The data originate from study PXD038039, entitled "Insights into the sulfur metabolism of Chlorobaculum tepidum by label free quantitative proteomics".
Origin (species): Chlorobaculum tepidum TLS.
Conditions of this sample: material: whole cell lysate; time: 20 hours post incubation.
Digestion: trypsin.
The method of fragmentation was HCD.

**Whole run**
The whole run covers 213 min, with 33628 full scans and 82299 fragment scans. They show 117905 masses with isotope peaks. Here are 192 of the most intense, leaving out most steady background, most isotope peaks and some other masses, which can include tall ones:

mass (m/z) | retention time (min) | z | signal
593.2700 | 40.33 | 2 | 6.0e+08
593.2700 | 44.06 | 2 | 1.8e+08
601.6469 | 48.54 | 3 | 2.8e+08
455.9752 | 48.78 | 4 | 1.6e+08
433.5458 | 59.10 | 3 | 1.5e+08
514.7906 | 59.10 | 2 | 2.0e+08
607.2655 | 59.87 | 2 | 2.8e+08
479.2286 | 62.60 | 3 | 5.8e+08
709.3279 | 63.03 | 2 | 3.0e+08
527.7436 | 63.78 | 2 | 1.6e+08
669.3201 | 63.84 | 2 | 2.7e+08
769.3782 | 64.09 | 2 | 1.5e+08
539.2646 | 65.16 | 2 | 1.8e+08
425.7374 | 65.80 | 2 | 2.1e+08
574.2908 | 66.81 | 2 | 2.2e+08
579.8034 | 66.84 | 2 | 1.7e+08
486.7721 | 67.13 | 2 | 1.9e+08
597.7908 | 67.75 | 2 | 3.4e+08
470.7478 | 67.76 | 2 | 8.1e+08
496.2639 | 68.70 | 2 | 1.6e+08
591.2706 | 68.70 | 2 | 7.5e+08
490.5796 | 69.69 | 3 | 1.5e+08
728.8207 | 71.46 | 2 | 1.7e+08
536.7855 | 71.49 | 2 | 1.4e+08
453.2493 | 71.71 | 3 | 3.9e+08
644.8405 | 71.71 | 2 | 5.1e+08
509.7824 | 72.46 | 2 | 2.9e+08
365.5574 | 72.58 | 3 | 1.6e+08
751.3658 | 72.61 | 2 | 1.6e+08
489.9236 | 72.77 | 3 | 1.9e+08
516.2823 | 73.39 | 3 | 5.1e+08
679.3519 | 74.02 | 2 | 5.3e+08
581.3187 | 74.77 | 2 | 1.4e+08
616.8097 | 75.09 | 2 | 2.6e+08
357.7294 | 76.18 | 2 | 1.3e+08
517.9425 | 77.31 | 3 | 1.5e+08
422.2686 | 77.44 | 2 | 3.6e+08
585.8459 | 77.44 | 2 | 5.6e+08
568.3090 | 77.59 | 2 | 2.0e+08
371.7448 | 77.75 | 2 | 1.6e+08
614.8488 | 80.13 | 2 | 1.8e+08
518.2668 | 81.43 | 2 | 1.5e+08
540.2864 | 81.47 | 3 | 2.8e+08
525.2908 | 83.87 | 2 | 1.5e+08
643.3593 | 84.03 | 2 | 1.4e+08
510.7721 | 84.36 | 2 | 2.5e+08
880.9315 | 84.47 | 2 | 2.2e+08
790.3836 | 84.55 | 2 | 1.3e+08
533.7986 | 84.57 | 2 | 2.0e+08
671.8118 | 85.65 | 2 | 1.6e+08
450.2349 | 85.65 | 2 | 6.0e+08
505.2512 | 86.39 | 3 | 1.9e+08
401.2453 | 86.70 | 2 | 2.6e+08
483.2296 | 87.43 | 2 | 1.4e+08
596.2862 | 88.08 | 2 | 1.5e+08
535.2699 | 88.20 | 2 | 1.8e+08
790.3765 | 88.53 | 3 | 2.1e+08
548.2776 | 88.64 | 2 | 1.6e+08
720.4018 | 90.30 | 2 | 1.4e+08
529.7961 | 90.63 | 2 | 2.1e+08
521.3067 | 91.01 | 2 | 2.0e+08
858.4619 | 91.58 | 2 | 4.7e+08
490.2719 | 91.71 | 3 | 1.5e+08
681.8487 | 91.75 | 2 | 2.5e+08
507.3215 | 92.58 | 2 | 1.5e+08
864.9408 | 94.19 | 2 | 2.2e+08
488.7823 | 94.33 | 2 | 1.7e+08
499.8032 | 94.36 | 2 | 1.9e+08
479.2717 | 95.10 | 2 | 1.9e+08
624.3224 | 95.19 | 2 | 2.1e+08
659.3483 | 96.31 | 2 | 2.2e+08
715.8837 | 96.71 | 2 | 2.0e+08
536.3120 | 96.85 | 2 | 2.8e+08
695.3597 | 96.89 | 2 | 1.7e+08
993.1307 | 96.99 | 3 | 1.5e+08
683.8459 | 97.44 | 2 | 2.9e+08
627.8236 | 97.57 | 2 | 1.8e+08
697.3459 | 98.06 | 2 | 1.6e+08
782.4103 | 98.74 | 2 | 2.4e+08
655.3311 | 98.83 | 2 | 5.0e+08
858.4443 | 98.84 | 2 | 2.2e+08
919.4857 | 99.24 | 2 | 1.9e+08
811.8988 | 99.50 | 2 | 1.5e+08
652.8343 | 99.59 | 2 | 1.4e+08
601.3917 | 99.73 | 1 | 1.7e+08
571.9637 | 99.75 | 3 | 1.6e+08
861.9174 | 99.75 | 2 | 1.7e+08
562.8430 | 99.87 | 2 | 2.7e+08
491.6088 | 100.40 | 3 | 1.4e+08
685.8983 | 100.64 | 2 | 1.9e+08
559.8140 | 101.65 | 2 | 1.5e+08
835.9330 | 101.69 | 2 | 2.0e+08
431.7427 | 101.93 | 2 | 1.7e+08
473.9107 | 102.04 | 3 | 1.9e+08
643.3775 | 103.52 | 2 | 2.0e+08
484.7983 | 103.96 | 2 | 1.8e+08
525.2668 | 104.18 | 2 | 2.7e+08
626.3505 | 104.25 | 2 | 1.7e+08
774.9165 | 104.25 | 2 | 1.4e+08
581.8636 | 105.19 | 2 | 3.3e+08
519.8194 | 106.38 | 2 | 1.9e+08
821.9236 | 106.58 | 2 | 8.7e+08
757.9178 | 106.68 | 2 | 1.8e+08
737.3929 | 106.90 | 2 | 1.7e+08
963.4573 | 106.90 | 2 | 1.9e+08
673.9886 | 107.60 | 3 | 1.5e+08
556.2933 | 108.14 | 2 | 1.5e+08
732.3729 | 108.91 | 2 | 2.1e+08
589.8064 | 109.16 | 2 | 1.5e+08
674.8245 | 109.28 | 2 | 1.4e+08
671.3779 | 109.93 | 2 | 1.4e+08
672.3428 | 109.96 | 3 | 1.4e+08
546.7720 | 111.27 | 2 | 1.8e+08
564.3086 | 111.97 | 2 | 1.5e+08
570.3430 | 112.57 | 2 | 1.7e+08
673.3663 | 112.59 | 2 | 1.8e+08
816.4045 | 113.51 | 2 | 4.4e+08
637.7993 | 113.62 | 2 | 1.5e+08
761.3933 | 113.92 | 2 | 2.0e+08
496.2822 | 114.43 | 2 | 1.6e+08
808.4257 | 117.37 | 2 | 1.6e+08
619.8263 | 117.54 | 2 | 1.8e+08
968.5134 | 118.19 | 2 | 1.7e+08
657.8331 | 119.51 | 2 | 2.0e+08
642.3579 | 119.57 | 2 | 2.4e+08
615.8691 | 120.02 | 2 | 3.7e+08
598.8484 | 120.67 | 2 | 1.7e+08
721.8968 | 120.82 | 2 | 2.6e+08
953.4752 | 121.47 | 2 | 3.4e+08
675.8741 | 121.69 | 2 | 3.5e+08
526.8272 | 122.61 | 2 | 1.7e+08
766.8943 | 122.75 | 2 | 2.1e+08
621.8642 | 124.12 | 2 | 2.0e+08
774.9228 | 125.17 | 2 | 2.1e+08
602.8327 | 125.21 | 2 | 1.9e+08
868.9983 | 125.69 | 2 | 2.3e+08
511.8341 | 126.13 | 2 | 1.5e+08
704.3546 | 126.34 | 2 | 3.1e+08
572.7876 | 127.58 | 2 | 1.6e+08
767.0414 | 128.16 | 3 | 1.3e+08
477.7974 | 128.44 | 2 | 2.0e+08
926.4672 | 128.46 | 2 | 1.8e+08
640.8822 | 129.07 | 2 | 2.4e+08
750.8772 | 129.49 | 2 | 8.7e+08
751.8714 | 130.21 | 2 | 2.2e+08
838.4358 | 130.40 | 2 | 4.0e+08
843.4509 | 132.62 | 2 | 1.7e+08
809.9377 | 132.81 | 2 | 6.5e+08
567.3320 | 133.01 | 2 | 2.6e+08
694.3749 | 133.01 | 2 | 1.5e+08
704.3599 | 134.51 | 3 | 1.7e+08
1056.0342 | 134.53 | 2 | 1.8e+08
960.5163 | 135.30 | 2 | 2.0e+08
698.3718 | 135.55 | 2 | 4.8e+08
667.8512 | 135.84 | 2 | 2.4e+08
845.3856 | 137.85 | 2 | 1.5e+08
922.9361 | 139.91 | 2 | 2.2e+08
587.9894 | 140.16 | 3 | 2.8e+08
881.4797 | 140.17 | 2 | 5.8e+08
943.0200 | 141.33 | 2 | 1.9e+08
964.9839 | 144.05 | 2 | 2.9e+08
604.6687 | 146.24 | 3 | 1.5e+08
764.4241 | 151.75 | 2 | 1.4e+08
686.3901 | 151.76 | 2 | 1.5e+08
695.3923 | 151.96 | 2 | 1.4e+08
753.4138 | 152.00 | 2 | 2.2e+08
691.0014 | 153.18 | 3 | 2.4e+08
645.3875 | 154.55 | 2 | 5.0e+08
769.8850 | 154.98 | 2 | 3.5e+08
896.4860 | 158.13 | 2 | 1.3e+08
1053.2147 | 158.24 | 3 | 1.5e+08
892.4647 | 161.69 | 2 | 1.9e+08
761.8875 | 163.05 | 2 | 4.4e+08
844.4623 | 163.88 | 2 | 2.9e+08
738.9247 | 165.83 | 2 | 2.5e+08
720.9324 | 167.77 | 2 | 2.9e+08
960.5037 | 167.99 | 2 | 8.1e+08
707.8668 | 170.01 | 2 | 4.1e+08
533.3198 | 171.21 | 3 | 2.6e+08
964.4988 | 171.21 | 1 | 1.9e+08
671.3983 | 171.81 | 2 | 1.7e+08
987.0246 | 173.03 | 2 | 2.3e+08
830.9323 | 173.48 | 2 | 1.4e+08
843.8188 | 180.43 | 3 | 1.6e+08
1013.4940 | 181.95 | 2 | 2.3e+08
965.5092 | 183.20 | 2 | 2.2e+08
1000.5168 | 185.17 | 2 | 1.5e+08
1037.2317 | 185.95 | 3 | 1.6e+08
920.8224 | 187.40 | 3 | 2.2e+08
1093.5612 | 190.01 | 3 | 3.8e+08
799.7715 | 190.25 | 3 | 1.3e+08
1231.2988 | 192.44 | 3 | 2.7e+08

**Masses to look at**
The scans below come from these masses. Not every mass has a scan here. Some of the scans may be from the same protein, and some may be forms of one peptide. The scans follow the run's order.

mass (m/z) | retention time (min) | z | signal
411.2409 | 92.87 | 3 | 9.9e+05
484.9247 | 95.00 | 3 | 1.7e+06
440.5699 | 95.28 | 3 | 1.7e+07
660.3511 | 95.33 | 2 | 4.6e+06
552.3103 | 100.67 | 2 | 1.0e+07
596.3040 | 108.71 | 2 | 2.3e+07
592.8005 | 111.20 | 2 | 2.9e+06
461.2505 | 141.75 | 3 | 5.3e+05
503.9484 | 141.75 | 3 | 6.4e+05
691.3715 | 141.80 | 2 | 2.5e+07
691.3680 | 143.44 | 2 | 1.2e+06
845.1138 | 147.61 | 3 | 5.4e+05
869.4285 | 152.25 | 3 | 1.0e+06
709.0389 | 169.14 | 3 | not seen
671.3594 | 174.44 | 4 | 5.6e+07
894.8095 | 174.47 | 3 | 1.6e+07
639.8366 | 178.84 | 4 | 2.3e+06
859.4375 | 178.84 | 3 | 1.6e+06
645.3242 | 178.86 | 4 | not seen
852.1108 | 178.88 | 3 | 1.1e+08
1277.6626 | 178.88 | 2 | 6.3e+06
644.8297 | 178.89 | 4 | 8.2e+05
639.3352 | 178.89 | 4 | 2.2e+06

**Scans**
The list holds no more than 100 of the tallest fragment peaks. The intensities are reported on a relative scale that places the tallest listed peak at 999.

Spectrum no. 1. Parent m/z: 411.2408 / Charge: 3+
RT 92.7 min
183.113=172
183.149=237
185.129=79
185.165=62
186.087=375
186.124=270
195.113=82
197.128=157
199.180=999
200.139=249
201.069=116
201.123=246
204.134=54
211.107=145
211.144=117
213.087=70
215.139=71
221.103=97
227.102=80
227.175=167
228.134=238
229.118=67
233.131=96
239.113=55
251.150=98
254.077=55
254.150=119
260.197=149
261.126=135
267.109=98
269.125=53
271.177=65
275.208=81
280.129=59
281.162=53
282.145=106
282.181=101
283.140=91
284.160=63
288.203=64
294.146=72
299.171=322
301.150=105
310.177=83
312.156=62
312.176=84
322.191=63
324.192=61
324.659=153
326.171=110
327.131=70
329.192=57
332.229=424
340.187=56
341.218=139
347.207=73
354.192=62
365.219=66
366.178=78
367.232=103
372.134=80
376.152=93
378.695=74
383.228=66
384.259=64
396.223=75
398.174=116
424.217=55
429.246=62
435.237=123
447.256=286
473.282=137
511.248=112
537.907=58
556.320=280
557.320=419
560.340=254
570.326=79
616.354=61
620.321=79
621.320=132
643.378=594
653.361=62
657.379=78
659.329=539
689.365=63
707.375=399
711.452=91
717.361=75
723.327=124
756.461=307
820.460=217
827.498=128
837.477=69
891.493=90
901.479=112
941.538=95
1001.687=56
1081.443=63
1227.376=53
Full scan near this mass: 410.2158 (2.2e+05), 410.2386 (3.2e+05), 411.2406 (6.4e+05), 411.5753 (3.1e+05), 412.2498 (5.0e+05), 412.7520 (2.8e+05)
Likeliest peptide: LINAIM[Oxidation]LDGKK (prob. 99%)
Protein: Small ribosomal subunit protein uS7 (rpsG, P59060)
Explained peaks: a2 199.180, b2 227.175, y2 275.208, int INA 299.171, int DGK 301.150, y6-CH4SO++ 322.191, b3-NH3 324.192, y3 332.229, b3 341.218, y6++ 354.192, int M[Oxidation]LD 376.152, y4-H2O 429.246, y4 447.256, y5 560.340, prec++ 616.354, y6-CH4SO 643.378, y6-H2O 689.365, y6 707.375, y7-CH4SO 756.461, y7 820.460, y8-CH4SO 827.498, y8 891.493, y9-CH4SO 941.538

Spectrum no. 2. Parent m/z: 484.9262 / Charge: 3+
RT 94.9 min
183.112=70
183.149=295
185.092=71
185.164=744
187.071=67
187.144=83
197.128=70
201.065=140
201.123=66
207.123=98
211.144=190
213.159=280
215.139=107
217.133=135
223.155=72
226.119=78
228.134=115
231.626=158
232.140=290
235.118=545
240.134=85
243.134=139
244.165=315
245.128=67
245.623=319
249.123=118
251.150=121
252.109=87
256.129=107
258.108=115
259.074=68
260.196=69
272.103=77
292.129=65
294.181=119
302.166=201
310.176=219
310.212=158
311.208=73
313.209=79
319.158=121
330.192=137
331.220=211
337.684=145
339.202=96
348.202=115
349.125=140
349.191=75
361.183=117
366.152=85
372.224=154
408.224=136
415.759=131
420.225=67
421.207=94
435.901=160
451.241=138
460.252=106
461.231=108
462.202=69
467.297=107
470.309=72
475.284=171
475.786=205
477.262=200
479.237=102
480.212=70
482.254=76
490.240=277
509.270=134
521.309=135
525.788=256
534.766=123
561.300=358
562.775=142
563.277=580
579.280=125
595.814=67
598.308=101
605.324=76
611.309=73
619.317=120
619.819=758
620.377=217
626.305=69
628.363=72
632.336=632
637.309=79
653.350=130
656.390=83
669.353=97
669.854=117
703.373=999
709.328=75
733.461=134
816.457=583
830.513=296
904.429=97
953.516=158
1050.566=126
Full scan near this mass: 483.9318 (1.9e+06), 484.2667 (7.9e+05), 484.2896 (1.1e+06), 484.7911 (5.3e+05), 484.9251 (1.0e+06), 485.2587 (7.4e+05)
Likeliest peptide: FPASPHLAATVEGR (prob. 99%)
Protein: ATP-dependent dethiobiotin synthetase BioD (bioD, Q8KGC0)
Explained peaks: a2 217.133, y2 232.140, b2 245.128, int PAS 256.129, b6++ 319.158, int PHL 348.202, y3 361.183, y13+++ 435.901, y4 460.252, y9++ 477.262, int PASPH 490.240, y10++ 525.788, y5 561.300, y12-H2O++ 595.814, y6 632.336, b6 637.309, y13++ 653.350, y7 703.373, y8 816.457, y9 953.516, y10 1050.566

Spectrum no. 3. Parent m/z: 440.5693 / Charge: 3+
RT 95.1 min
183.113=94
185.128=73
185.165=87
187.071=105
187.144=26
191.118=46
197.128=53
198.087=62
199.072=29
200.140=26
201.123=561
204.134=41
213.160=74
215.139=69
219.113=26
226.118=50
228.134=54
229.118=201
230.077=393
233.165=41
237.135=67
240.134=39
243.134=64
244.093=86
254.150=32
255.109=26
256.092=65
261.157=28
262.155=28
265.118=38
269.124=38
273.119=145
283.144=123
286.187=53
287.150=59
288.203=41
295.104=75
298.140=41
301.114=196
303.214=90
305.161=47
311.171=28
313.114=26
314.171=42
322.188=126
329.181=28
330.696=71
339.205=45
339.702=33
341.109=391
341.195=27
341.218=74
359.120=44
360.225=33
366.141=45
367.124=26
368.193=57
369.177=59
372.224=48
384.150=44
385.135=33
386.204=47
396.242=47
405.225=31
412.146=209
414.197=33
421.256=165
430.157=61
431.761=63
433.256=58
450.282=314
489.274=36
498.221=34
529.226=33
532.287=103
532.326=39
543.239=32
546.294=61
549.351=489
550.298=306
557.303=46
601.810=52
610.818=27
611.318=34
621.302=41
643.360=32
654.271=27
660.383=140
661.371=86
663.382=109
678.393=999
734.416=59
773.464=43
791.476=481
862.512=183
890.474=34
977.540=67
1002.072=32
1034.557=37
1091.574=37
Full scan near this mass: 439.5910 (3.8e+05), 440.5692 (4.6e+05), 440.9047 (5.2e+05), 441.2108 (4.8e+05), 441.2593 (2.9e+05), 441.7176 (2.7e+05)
Likeliest peptide: VEGGDALEVFRK (prob. 99%)
Protein: Small ribosomal subunit protein uS7 (rpsG, P59060)
Explained peaks: int AL 185.128, int EG 187.071, a2 201.123, int LE-CO 215.139, b2 229.118, int GGD 230.077, int LE 243.134, int EGG 244.093, y2-NH3 286.187, int GGDA 301.114, y2 303.214, int ALE 314.171, y5-H2O++ 330.696, y5++ 339.702, int EGGD 359.120, y6++ 396.242, y7++ 431.761, y3-NH3 433.256, y3 450.282, y8++ 489.274, b6 529.226, int EVFR 532.287, y4-NH3 532.326, y10++ 546.294, y4 549.351, y11-H2O++ 601.810, y11++ 610.818, y11++ M+1 611.318, y5-H2O 660.383, y5-NH3 661.371, y5 678.393, y6-H2O 773.464, y6 791.476, y7 862.512, y8 977.540, y9 1034.557, y10 1091.574

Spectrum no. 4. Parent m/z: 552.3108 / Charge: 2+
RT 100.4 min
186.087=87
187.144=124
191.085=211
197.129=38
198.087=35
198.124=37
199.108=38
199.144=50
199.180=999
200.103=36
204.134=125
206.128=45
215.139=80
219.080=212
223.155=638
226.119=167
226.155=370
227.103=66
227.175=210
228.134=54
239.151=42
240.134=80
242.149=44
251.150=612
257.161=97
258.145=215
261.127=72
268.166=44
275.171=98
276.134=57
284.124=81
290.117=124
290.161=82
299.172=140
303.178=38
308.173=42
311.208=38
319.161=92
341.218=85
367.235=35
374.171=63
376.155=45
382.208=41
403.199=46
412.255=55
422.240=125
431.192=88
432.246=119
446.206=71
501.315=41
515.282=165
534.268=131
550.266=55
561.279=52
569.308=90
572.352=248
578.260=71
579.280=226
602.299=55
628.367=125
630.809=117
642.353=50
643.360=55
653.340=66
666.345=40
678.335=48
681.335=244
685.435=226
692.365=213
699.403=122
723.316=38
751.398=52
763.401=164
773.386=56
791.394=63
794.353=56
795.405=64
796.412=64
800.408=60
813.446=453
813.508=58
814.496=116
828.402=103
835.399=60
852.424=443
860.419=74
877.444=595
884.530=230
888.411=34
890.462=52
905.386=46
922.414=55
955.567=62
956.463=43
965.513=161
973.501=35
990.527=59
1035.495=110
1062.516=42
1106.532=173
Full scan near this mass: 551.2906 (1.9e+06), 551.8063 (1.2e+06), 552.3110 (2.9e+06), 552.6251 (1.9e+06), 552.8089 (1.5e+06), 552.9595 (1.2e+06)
Relative to scan 1, this peptide measures about 128.09 Da lighter. The peaks in common include scan 1's b2 and b3. Moved by the same mass: scan 1's y3 to 204.134 (y2 here), y4 to 319.161 (y3 here), y5 to 432.246 (y4 here), y6 to 579.280 (y5 here), y7 to 692.365 (y6 here).
Likeliest peptide: LINAIM[Oxidation]LDGK (prob. 99%)
Protein: Small ribosomal subunit protein uS7 (rpsG, P59060)
Explained peaks: a2 199.180, y2 204.134, b2 227.175, int INA 299.172, y3 319.161, b3 341.218, int M[Oxidation]LD 376.155, y7++ 382.208, b4 412.255, y4 432.246, int NAIM[Oxidation] 446.206, y5-CH4SO 515.282, y5 579.280, y6-CH4SO 628.367, y6 692.365, y7-CH4SO 699.403, y7 763.401, y8-CH4SO 813.446, y8-NH3 860.419, y8 877.444, y9-NH3 973.501, y9 990.527

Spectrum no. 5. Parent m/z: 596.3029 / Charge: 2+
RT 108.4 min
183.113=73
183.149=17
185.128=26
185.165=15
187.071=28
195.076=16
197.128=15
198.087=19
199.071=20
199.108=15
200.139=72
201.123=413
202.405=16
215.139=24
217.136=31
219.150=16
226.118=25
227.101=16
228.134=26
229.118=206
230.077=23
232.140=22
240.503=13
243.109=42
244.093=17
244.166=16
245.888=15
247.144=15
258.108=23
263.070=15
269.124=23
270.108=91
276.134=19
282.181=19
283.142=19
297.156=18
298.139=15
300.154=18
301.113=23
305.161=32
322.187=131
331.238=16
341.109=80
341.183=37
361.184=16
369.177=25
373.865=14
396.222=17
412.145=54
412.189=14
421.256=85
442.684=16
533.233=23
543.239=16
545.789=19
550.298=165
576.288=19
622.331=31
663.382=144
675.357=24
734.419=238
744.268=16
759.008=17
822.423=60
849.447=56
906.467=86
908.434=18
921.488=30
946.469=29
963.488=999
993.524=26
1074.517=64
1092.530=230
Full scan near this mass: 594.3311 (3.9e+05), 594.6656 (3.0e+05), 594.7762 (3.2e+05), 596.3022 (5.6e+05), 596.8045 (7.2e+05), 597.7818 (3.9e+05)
Relative to scan 3, this peptide measures about 128.09 Da lighter. Shared peaks include that scan's b2. Shifted by that mass: that scan's y3 to 322.187 (y2 here), y4 to 421.256 (y3 here), y5 to 550.298 (y4 here), y6 to 663.382 (y5 here), y7 to 734.419 (y6 here).
Likeliest peptide: VEGGDALEVFR (prob. 99%)
Protein: Small ribosomal subunit protein uS7 (rpsG, P59060)
Explained peaks: int AL 185.128, int EG 187.071, a2 201.123, int VF-CO 219.150, b2 229.118, int GGD 230.077, int EGG 244.093, int VF 247.144, int DAL 300.154, int GGDA 301.113, y2-NH3 305.161, y2 322.187, y3 421.256, y4 550.298, y5 663.382, y6 734.419, y7 849.447, y8 906.467, y9-NH3 946.469, y9 963.488, y10-H2O 1074.517, y10 1092.530

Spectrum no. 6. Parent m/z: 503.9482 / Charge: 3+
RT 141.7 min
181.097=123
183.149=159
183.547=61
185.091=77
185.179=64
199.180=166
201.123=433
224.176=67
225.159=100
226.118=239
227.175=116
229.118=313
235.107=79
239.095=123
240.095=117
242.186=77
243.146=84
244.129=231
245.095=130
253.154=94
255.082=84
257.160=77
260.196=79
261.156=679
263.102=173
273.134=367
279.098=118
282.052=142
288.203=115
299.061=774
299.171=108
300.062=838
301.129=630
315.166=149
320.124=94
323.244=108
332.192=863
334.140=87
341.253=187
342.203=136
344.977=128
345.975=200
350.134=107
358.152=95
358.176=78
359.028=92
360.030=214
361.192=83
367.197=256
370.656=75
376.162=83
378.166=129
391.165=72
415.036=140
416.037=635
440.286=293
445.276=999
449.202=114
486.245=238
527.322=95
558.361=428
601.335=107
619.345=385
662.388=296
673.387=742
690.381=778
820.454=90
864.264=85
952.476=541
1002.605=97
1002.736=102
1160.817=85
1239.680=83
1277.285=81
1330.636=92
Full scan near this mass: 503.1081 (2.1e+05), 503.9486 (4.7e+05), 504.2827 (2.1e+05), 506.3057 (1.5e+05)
Likeliest peptide: KIVYDAFDIIANK (prob. 99%)
Protein: Small ribosomal subunit protein uS7 (rpsG, P59060)
Explained peaks: b2-H2O 224.176, b2-NH3 225.159, b2 242.186, y2-H2O 243.146, y2-NH3 244.129, y2 261.156, int IAN 299.171, y3-NH3 315.166, b3-H2O 323.244, y3 332.192, int DAF 334.140, b3 341.253, int DII 342.203, int YDA 350.134, int VYD 378.166, y4 445.276, int VYDA 449.202, y5 558.361, b5-H2O 601.335, b5 619.345, a6 662.388, y6 673.387, b6 690.381, y7 820.454, b8 952.476

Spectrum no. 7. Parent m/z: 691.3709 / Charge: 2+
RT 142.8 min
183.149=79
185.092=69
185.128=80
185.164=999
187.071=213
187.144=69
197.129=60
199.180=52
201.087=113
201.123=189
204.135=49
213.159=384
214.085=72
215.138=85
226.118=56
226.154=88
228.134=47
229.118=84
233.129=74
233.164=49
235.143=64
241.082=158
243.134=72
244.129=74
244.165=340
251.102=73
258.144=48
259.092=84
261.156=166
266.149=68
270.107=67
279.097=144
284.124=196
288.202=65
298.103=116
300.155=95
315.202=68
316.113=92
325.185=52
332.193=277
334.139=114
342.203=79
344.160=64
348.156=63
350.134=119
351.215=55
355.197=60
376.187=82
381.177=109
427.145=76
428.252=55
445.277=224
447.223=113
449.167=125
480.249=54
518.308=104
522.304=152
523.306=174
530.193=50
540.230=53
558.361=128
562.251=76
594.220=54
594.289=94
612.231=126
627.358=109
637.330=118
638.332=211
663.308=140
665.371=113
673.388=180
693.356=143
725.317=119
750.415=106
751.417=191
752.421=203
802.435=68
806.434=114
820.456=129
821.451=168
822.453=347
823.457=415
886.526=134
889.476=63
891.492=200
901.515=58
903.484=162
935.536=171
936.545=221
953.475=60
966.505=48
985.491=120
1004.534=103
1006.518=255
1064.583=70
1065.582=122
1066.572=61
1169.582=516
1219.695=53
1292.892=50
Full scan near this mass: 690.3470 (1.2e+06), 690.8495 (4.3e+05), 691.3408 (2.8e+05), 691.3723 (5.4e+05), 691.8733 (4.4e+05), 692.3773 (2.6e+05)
Relative to scan 6, this peptide measures about 128.10 Da lighter. Recurring here: scan 6's y2, y3, y4, y5, y6 and y7. Moved by the same mass: scan 6's b3 to 213.159 (b2 here).
Likeliest peptide: IVYDAFDIIANK (prob. 99%)
Protein: Small ribosomal subunit protein uS7 (rpsG, P59060)
Explained peaks: a2 185.164, b2 213.159, y2-NH3 244.129, y2 261.156, y3 332.193, int DAF 334.139, int DII 342.203, int YDA 350.134, int FDI 376.187, y4-NH3 428.252, y4 445.277, int AFDI 447.223, int DAFD 449.167, y5 558.361, y6 673.388, y7 820.456, y8 891.492, y9 1006.518, y10 1169.582
Another precursor seems to contribute: EGEELAIDFLSR, charge 2, m/z 689.85; its peaks: b2 187.071, b3 316.113, y4 522.304, y5 637.330, y6 750.415, y7 821.451

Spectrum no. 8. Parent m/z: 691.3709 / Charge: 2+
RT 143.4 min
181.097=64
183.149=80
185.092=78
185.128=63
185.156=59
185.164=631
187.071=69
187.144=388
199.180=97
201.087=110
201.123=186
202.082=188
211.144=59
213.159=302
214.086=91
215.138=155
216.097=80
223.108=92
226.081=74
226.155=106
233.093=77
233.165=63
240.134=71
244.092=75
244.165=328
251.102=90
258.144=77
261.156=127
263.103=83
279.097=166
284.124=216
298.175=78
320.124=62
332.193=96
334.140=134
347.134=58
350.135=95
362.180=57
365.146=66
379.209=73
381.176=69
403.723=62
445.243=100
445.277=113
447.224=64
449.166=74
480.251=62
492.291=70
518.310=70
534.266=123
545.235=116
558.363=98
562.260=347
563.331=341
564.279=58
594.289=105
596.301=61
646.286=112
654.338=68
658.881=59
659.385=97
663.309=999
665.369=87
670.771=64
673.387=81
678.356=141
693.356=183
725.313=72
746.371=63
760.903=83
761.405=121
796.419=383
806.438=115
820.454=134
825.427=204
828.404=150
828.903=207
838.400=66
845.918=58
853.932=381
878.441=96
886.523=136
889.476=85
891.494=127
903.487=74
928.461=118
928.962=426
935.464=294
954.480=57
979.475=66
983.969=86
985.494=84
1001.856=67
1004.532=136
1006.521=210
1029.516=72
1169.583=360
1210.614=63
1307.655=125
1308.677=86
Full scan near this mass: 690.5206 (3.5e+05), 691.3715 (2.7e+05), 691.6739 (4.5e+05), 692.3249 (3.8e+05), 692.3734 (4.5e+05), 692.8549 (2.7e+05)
The same precursor as scan 7. Shared peaks include scan 7's y3, y4, y5, y6, y7, y8, y9 and y10.
Likeliest peptide: IVYDAFDIIANK (prob. 99%)
Protein: Small ribosomal subunit protein uS7 (rpsG, P59060)
Explained peaks: a2 185.164, b2 213.159, y2 261.156, y3 332.193, y4 445.277, y5 558.363, y6 673.387, y7 820.454, y8 891.494, y9 1006.521, y10 1169.583
Another precursor seems to contribute: NSYDAGRPSGQIFDALGFR, charge 3, m/z 691.00; its peaks: b2 202.082, b3 365.146, y3 379.209, y4 492.291, y5 563.331, y6 678.356, y7 825.427, y11 1210.614

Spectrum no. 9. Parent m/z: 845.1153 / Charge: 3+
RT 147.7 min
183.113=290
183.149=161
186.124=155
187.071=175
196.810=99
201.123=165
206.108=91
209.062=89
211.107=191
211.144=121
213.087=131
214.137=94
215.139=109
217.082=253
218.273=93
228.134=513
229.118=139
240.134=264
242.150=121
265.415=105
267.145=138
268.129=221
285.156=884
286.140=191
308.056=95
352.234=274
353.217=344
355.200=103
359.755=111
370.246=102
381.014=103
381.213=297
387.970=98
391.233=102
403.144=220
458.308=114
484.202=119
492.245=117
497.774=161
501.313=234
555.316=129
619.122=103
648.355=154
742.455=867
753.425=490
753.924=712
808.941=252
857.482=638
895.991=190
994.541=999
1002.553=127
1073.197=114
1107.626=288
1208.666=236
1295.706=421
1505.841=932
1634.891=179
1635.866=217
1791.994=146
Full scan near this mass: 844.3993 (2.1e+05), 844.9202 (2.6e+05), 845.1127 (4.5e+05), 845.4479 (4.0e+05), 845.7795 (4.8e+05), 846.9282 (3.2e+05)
Likeliest peptide: LNGIDTEGVEPLSTIHDQINVLR (prob. 99%)
Protein: Aspartyl/glutamyl-tRNA(Asn/Gln) amidotransferase subunit C (gatC, Q8KBF4)
Explained peaks: int LS-H2O 183.113, int PL-CO 183.149, int EG 187.071, int LS 201.123, b2-NH3 211.107, int PL 211.144, int TI 215.139, int DT 217.082, b2 228.134, int ID 229.118, int QI 242.150, b3-H2O 267.145, b3-NH3 268.129, b3 285.156, int GID 286.140, y3-NH3 370.246, b4-NH3 381.213, int DTEG 403.144, y8++ 497.774, y4 501.313, y11++ 648.355, y6 742.455, y13++ 753.425, y13++ M+1 753.924, y14-H2O++ 808.941, y7 857.482, y16++ 895.991, y8 994.541, y9 1107.626, y10 1208.666, y11 1295.706, y13 1505.841, y14 1634.891

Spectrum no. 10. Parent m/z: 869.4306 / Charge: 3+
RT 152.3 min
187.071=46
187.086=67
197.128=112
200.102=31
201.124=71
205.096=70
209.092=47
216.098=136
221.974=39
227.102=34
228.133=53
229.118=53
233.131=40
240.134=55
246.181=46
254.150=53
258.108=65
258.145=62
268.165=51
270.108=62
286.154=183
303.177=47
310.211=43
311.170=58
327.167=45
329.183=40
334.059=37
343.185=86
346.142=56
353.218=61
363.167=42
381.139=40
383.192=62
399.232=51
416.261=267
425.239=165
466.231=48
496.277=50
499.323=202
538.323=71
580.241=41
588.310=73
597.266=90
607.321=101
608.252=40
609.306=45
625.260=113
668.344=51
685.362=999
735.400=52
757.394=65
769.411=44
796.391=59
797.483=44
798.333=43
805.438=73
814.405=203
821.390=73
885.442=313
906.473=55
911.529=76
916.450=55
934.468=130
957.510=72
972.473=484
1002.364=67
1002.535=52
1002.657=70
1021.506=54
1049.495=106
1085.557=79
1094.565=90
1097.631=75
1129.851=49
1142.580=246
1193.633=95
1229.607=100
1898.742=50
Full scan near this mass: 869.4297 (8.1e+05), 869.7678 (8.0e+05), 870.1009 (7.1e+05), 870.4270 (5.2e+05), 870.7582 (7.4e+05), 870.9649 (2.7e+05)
Likeliest peptide: YGFGEAPVIDLNTSGLSAEPGDLQR (prob. 99%)
Protein: ATP-dependent dethiobiotin synthetase BioD (bioD, Q8KGC0)
Explained peaks: int GE 187.071, int PV 197.128, int LS 201.124, int GF 205.096, int EP-H2O 209.092, int NT 216.098, int EP 227.102, int LN 228.133, int ID 229.118, int SGL-H2O 240.134, int GEA 258.108, int SGL 258.145, int APV 268.165, int PGD 270.108, y2-NH3 286.154, y2 303.177, int PVI 310.211, int LNT-H2O 311.170, int LNT 329.183, y6++ 343.185, int PGDL 383.192, y3-NH3 399.232, y3 416.261, int PVID 425.239, int PVIDL 538.323, y5 588.310, a6 597.266, b6 625.260, y6 685.362, y7-H2O 796.391, y7 814.405, b8 821.390, y8 885.442, a9 906.473, b9-H2O 916.450, b9 934.468, y9 972.473, b10 1049.495, y10 1085.557, y11 1142.580, y12 1229.607

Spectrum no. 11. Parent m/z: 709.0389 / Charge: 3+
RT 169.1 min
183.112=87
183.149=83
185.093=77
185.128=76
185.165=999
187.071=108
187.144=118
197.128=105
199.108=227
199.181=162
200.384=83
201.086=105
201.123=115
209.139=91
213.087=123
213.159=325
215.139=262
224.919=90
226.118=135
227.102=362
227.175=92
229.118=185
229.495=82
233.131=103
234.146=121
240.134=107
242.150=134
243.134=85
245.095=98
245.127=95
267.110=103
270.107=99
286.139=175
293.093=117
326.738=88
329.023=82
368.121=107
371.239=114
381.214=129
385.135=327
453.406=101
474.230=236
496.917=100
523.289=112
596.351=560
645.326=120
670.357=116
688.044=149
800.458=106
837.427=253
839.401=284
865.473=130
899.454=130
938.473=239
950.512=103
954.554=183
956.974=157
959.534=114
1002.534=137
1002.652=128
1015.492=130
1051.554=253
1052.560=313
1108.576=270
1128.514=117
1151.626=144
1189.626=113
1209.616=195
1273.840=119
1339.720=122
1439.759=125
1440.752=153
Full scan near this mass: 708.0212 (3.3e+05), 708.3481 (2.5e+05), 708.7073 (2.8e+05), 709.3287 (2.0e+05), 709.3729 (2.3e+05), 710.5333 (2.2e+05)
Likeliest peptide: unidentified

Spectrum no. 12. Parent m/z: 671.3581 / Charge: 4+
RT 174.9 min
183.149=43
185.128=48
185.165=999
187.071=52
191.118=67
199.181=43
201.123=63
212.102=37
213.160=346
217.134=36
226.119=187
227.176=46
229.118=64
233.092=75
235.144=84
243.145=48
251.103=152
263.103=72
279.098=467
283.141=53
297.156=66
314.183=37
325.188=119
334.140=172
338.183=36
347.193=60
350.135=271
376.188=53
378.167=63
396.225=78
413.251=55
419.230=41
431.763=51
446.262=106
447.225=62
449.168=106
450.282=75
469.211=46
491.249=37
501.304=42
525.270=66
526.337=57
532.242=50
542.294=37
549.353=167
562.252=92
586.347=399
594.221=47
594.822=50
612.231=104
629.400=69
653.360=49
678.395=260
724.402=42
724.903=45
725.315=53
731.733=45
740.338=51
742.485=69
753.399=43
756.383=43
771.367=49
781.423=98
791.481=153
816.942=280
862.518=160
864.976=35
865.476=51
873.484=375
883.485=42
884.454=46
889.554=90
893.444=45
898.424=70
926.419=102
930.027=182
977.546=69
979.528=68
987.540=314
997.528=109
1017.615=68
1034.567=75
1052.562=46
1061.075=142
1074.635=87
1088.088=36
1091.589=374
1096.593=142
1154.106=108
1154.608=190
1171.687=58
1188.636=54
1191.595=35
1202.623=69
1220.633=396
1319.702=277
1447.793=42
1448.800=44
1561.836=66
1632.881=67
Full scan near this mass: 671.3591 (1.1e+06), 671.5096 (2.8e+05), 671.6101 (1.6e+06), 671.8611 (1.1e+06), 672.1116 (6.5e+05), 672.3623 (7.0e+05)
Compared with scan 7, the neutral mass is about 1300.68 Da heavier. The peaks in common include that scan's b2. Shifted by that mass: scan 7's y2 to 1561.836 (y14 here), y3 to 1632.881 (y15 here).
Likeliest peptide: IVYDAFDIIANKVEGGDALEVFRK (prob. 99%)
Protein: Small ribosomal subunit protein uS7 (rpsG, P59060)
Explained peaks: int IA 185.128, a2 185.165, int DA 187.071, int II-CO 199.181, int DI-CO 201.123, b2 213.160, y3-NH3++ 217.134, int II 227.176, int DI 229.118, int NK 243.145, int YD-CO 251.103, int FD 263.103, int YD 279.098, int ANK 314.183, int DAF 334.140, int YDA 350.135, int FDI 376.188, int VYD 378.167, int ANKV 413.251, y7++ 431.763, int AFDI 447.225, int DAFD 449.168, y3 450.282, b4 491.249, y4 549.353, y5 678.395, y13++ 724.402, y13++ M+1 724.903, y14++ 781.423, y6 791.481, y15++ 816.942, y7 862.518, y16-NH3++ 864.976, y16-NH3++ M+1 865.476, y16++ 873.484, y17++ 930.027, y8 977.546, y18++ 987.540, y9 1034.567, y19-NH3++ 1052.562, y19++ 1061.075, y20-NH3++ 1088.088, y10 1091.589, y20++ 1096.593, y21++ 1154.106, y21++ M+1 1154.608, y11-H2O 1202.623, y11 1220.633, y12 1319.702, y13 1447.793, y13 M+1 1448.800, y14 1561.836, y15 1632.881

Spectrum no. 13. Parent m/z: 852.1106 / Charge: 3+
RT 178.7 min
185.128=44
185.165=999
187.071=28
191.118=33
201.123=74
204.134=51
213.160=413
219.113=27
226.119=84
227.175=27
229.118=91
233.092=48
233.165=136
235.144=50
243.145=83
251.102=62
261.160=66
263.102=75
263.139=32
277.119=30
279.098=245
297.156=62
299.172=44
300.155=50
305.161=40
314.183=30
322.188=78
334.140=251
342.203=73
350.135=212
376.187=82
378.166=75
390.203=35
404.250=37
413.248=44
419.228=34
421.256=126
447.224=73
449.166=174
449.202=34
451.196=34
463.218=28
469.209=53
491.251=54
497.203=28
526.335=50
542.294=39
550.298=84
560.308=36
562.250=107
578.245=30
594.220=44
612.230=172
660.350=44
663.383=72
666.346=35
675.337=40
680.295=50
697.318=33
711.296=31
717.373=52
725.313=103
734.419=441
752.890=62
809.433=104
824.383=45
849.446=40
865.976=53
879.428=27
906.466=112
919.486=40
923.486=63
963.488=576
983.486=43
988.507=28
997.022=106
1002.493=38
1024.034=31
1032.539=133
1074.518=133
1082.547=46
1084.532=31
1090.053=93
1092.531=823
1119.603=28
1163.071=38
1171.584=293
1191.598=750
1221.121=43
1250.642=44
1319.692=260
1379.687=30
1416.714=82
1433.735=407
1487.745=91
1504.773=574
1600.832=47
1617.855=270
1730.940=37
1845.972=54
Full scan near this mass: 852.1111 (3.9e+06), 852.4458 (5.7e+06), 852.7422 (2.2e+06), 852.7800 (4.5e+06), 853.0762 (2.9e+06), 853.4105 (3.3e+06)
Against scan 12, the neutral mass is about 128.09 Da lighter. Recurring here: that scan's b2 and b4. Shifted by that mass: scan 12's y3 to 322.188 (y2 here), y4 to 421.256 (y3 here), y5 to 550.298 (y4 here), y6 to 663.383 (y5 here), y7 to 734.419 (y6 here).
Likeliest peptide: IVYDAFDIIANKVEGGDALEVFR (prob. 99%)
Protein: Small ribosomal subunit protein uS7 (rpsG, P59060)
Explained peaks: int IA 185.128, a2 185.165, int DA 187.071, int AF-CO 191.118, int DI-CO 201.123, b2 213.160, int AF 219.113, int II 227.175, int DI 229.118, int VY-CO 235.144, int NK 243.145, int YD-CO 251.102, int FD 263.102, int VY 263.139, int YD 279.098, int IAN 299.172, int DAL 300.155, y2-NH3 305.161, int ANK 314.183, y2 322.188, int DAF 334.140, int DII 342.203, int YDA 350.135, int FDI 376.187, int VYD 378.166, int ANKV 413.248, y3 421.256, int AFDI 447.224, int DAFD 449.166, int VYDA 449.202, b4 491.251, int YDAF 497.203, y4 550.298, y12++ 660.350, y5 663.383, y13++ 717.373, y6 734.419, y14++ 752.890, y15++ 809.433, b7 824.383, y7 849.446, y16++ 865.976, y8 906.466, y17++ 923.486, y9 963.488, y18-NH3++ 988.507, y18++ 997.022, y19-NH3++ 1024.034, y19++ 1032.539, y10-H2O 1074.518, y20++ 1090.053, y10 1092.531, y21-NH3++ 1163.071, y21++ 1171.584, y11 1191.598, y22++ 1221.121, y12 1319.692, y13-NH3 1416.714, y13 1433.735, y14-NH3 1487.745, y14 1504.773, y15-NH3 1600.832, y15 1617.855, y16 1730.940, y17 1845.972
Another precursor seems to contribute: IFEVM[Oxidation]VEGHWETVGM[Oxidation]LFDSLGK, charge 3, m/z 852.74; its peaks: y2 204.134, b2 261.160, b3 390.203, y4 404.250, y6 666.346, y9 983.486, y10 1082.547

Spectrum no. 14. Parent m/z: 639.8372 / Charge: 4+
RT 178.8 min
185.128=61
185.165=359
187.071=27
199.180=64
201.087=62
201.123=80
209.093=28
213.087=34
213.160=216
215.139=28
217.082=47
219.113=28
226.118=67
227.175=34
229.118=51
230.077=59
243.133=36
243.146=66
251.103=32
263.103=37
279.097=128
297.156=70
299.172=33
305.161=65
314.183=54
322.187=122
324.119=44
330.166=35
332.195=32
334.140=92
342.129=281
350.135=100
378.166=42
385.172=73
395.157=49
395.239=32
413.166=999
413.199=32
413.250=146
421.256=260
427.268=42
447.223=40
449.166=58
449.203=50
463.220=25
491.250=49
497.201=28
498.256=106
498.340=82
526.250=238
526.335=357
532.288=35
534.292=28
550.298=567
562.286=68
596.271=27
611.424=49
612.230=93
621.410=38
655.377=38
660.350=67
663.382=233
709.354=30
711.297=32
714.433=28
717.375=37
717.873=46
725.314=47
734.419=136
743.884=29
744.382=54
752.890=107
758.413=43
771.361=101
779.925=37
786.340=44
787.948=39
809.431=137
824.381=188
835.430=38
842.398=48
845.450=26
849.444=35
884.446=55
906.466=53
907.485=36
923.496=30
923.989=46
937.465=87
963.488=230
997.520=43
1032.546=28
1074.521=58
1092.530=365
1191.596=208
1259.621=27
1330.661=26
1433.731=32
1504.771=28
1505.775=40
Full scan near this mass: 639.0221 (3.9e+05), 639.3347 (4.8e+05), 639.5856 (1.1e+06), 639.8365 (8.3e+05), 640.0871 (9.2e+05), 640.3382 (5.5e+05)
Likeliest peptide: IVYDAFDIIANKVEGGDALEVFR isolated at M+2 (prob. 99%)
Protein: Small ribosomal subunit protein uS7 (rpsG, P59060)
Explained peaks: int IA 185.128, a2 185.165, int DA 187.071, int II-CO 199.180, int DI-CO 201.123, b2 213.160, int LE-CO 215.139, int AF 219.113, int II 227.175, int DI 229.118, int GGD 230.077, int LE 243.133, int NK 243.146, int YD-CO 251.103, int FD 263.103, int YD 279.097, int IAN 299.172, y2-NH3 305.161, int ANK 314.183, y2 322.187, y5++ 332.195, int DAF 334.140, int YDA 350.135, int VYD 378.166, int ANKV 413.250, y3 421.256, int IANK 427.268, int AFDI 447.223, int DAFD 449.166, int VYDA 449.203, b4 491.250, int YDAF 497.201, y4-H2O 532.288, a5 534.292, y4 550.298, b5 562.286, y12++ 660.350, y5 663.382, b6 709.354, y13++ 717.375, y13++ M+1 717.873, y6 734.419, y14-H2O++ 743.884, y14-NH3++ 744.382, y14++ 752.890, y15++ 809.431, b7 824.381, y7 849.444, y8 906.466, y17++ 923.496, y17++ M+1 923.989, b8 937.465, y9 963.488, y19++ 1032.546, y10-H2O 1074.521, y10 1092.530, y11 1191.596, y13 1433.731, y14 1504.771, y14 M+1 1505.775

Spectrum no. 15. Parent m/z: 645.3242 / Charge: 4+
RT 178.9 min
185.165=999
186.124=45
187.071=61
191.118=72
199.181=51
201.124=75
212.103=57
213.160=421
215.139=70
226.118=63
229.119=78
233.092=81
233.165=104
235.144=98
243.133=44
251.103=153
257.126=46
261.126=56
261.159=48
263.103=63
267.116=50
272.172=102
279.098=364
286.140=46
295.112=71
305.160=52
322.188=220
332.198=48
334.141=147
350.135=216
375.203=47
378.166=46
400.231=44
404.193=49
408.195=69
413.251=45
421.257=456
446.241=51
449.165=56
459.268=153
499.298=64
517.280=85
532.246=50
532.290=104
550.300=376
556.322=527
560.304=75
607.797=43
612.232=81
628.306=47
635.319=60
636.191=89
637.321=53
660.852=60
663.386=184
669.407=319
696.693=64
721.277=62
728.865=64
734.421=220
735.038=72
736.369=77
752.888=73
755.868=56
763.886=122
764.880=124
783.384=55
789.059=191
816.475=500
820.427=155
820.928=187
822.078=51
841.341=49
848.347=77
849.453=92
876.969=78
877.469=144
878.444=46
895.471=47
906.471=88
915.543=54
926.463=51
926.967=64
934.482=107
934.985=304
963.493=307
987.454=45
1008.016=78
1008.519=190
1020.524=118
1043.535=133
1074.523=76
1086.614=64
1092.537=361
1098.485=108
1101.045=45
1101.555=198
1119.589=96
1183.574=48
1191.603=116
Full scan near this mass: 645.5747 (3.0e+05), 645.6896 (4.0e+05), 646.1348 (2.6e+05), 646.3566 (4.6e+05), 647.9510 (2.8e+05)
Against scan 13, the neutral mass is about 23.96 Da heavier. Shared peaks include scan 13's y5, y6, y7, y8, y9, y10, y11 and y14++. Moved by the same mass, divided by the ion's charge: scan 13's b7 to 848.347, y21++ to 1183.574.
Likeliest peptide: IVYDAFDIIANKVEGGDALEVFR + an aluminium ion in place of three protons (+23.958 Da) (site open) (prob. 90%)
Protein: Small ribosomal subunit protein uS7 (rpsG, P59060)
Explained peaks: a2 185.165, b2 213.160, int VEG 286.140, y2-NH3 305.160, y2 322.188, y5++ 332.198, int DAF 334.141, int YDA 350.135, int VYD 378.166, int ANKV 413.251, y3 421.257, y4-H2O 532.290, y4 550.300, y5 663.386, y19+++ 696.693, y6 734.421, y20+++ 735.038, y14++ 752.888, b7 848.347, y7 849.453, y8 906.471, y17-H2O++ 926.463, y17-NH3++ 926.967, y9 963.493, b9 1074.523, y10 1092.537, y21++ 1183.574, y11 1191.603

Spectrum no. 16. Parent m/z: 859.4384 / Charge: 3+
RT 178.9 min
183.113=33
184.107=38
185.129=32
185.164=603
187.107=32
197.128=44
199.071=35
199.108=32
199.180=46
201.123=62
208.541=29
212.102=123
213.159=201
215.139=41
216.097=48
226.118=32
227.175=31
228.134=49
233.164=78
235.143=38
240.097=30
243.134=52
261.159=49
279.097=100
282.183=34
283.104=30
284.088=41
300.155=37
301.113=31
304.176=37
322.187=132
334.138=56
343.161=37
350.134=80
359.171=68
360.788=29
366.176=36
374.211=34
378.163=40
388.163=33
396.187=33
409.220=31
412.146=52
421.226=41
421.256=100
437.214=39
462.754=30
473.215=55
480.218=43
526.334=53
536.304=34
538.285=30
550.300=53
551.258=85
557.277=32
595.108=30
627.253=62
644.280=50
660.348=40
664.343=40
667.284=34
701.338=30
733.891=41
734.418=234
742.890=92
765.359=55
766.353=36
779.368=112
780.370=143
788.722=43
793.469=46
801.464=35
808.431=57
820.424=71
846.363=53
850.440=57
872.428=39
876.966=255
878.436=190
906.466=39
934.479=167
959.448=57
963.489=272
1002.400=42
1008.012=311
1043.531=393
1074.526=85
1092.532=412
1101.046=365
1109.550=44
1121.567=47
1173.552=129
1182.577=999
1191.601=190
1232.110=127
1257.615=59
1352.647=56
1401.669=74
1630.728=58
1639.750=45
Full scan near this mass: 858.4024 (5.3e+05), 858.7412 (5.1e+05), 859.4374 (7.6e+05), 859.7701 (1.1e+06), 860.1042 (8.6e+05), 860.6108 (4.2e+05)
Against scan 13, the neutral mass is about 21.98 Da heavier. Shared peaks include scan 13's y3, y4, y6, y8, y9, y10, y11 and y12++. Shifted by that mass, divided by the ion's charge: that scan's b7 to 846.363, y17++ to 934.479, y18++ to 1008.012, y19++ to 1043.531, y20++ to 1101.046.
Likeliest peptide: IVYDAFDIIANKVEGGDALEVFR, carrying a sodium ion in place of a proton (+21.982 Da) at an undetermined site (prob. 90%)
Protein: Small ribosomal subunit protein uS7 (rpsG, P59060)
Explained peaks: int IA 185.129, a2 185.164, int II-CO 199.180, b2 213.159, int LE-CO 215.139, int II 227.175, int LE 243.134, int YD 279.097, int DAL 300.155, int GGDA 301.113, y2-H2O 304.176, y2 322.187, int DAF 334.138, int VEGG 343.161, int YDA 350.134, int VYD 378.163, y3 421.256, y4 550.300, y12++ 660.348, b13-H2O++ 733.891, y6 734.418, b13++ 742.890, y21+++ 788.722, b7 846.363, y8 906.466, y17++ 934.479, b8 959.448, y9 963.489, y18++ 1008.012, y19++ 1043.531, y10-H2O 1074.526, y10 1092.532, y20++ 1101.046, y21++ 1182.577, y11 1191.601, y22++ 1232.110, b11 1257.615

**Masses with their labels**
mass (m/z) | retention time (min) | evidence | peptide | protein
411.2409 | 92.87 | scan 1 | LINAIM[Oxidation]LDGKK | rpsG
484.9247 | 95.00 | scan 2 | FPASPHLAATVEGR | bioD
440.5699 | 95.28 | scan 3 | VEGGDALEVFRK | rpsG
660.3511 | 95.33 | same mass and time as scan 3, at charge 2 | VEGGDALEVFRK | rpsG
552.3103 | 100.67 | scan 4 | LINAIM[Oxidation]LDGK | rpsG
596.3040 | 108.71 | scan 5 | VEGGDALEVFR | rpsG
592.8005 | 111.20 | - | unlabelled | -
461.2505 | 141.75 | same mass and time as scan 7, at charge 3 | IVYDAFDIIANK | rpsG
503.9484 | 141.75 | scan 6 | KIVYDAFDIIANK | rpsG
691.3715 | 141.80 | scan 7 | IVYDAFDIIANK | rpsG
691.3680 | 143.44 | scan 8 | IVYDAFDIIANK | rpsG
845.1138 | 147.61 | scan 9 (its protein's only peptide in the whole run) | LNGIDTEGVEPLSTIHDQINVLR | gatC (rests on one peptide)
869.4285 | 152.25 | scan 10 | YGFGEAPVIDLNTSGLSAEPGDLQR | bioD
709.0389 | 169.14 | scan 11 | unlabelled | -
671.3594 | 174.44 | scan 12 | IVYDAFDIIANKVEGGDALEVFRK | rpsG
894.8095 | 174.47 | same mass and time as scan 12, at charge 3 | IVYDAFDIIANKVEGGDALEVFRK | rpsG
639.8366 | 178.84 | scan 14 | IVYDAFDIIANKVEGGDALEVFR isolated at M+2 | rpsG
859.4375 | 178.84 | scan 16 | IVYDAFDIIANKVEGGDALEVFR with a sodium ion in place of a proton (+21.982 Da); the site is not settled | rpsG
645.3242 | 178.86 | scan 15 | IVYDAFDIIANKVEGGDALEVFR and an aluminium ion in place of three protons (+23.958 Da), position not fixed by the fragments | rpsG
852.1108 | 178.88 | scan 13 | IVYDAFDIIANKVEGGDALEVFR | rpsG
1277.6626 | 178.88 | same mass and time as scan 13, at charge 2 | IVYDAFDIIANKVEGGDALEVFR | rpsG
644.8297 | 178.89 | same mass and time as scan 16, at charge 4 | IVYDAFDIIANKVEGGDALEVFR plus a sodium ion in place of a proton (+21.982 Da), site not determined | rpsG
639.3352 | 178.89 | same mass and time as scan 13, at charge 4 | IVYDAFDIIANKVEGGDALEVFR | rpsG

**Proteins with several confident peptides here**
- Scans 1, 3, 4, 5, 6, 7, 8, 12, 13, 14, 15 and 16: 8 peptides of Small ribosomal subunit protein uS7 (rpsG, P59060). These scans cover residues 25-35 and 40-64 of its 156 residues.
- Scans 2 and 10: 2 peptides of ATP-dependent dethiobiotin synthetase BioD (bioD, Q8KGC0). These scans cover residues 87-100 and 208-232 of its 239 residues.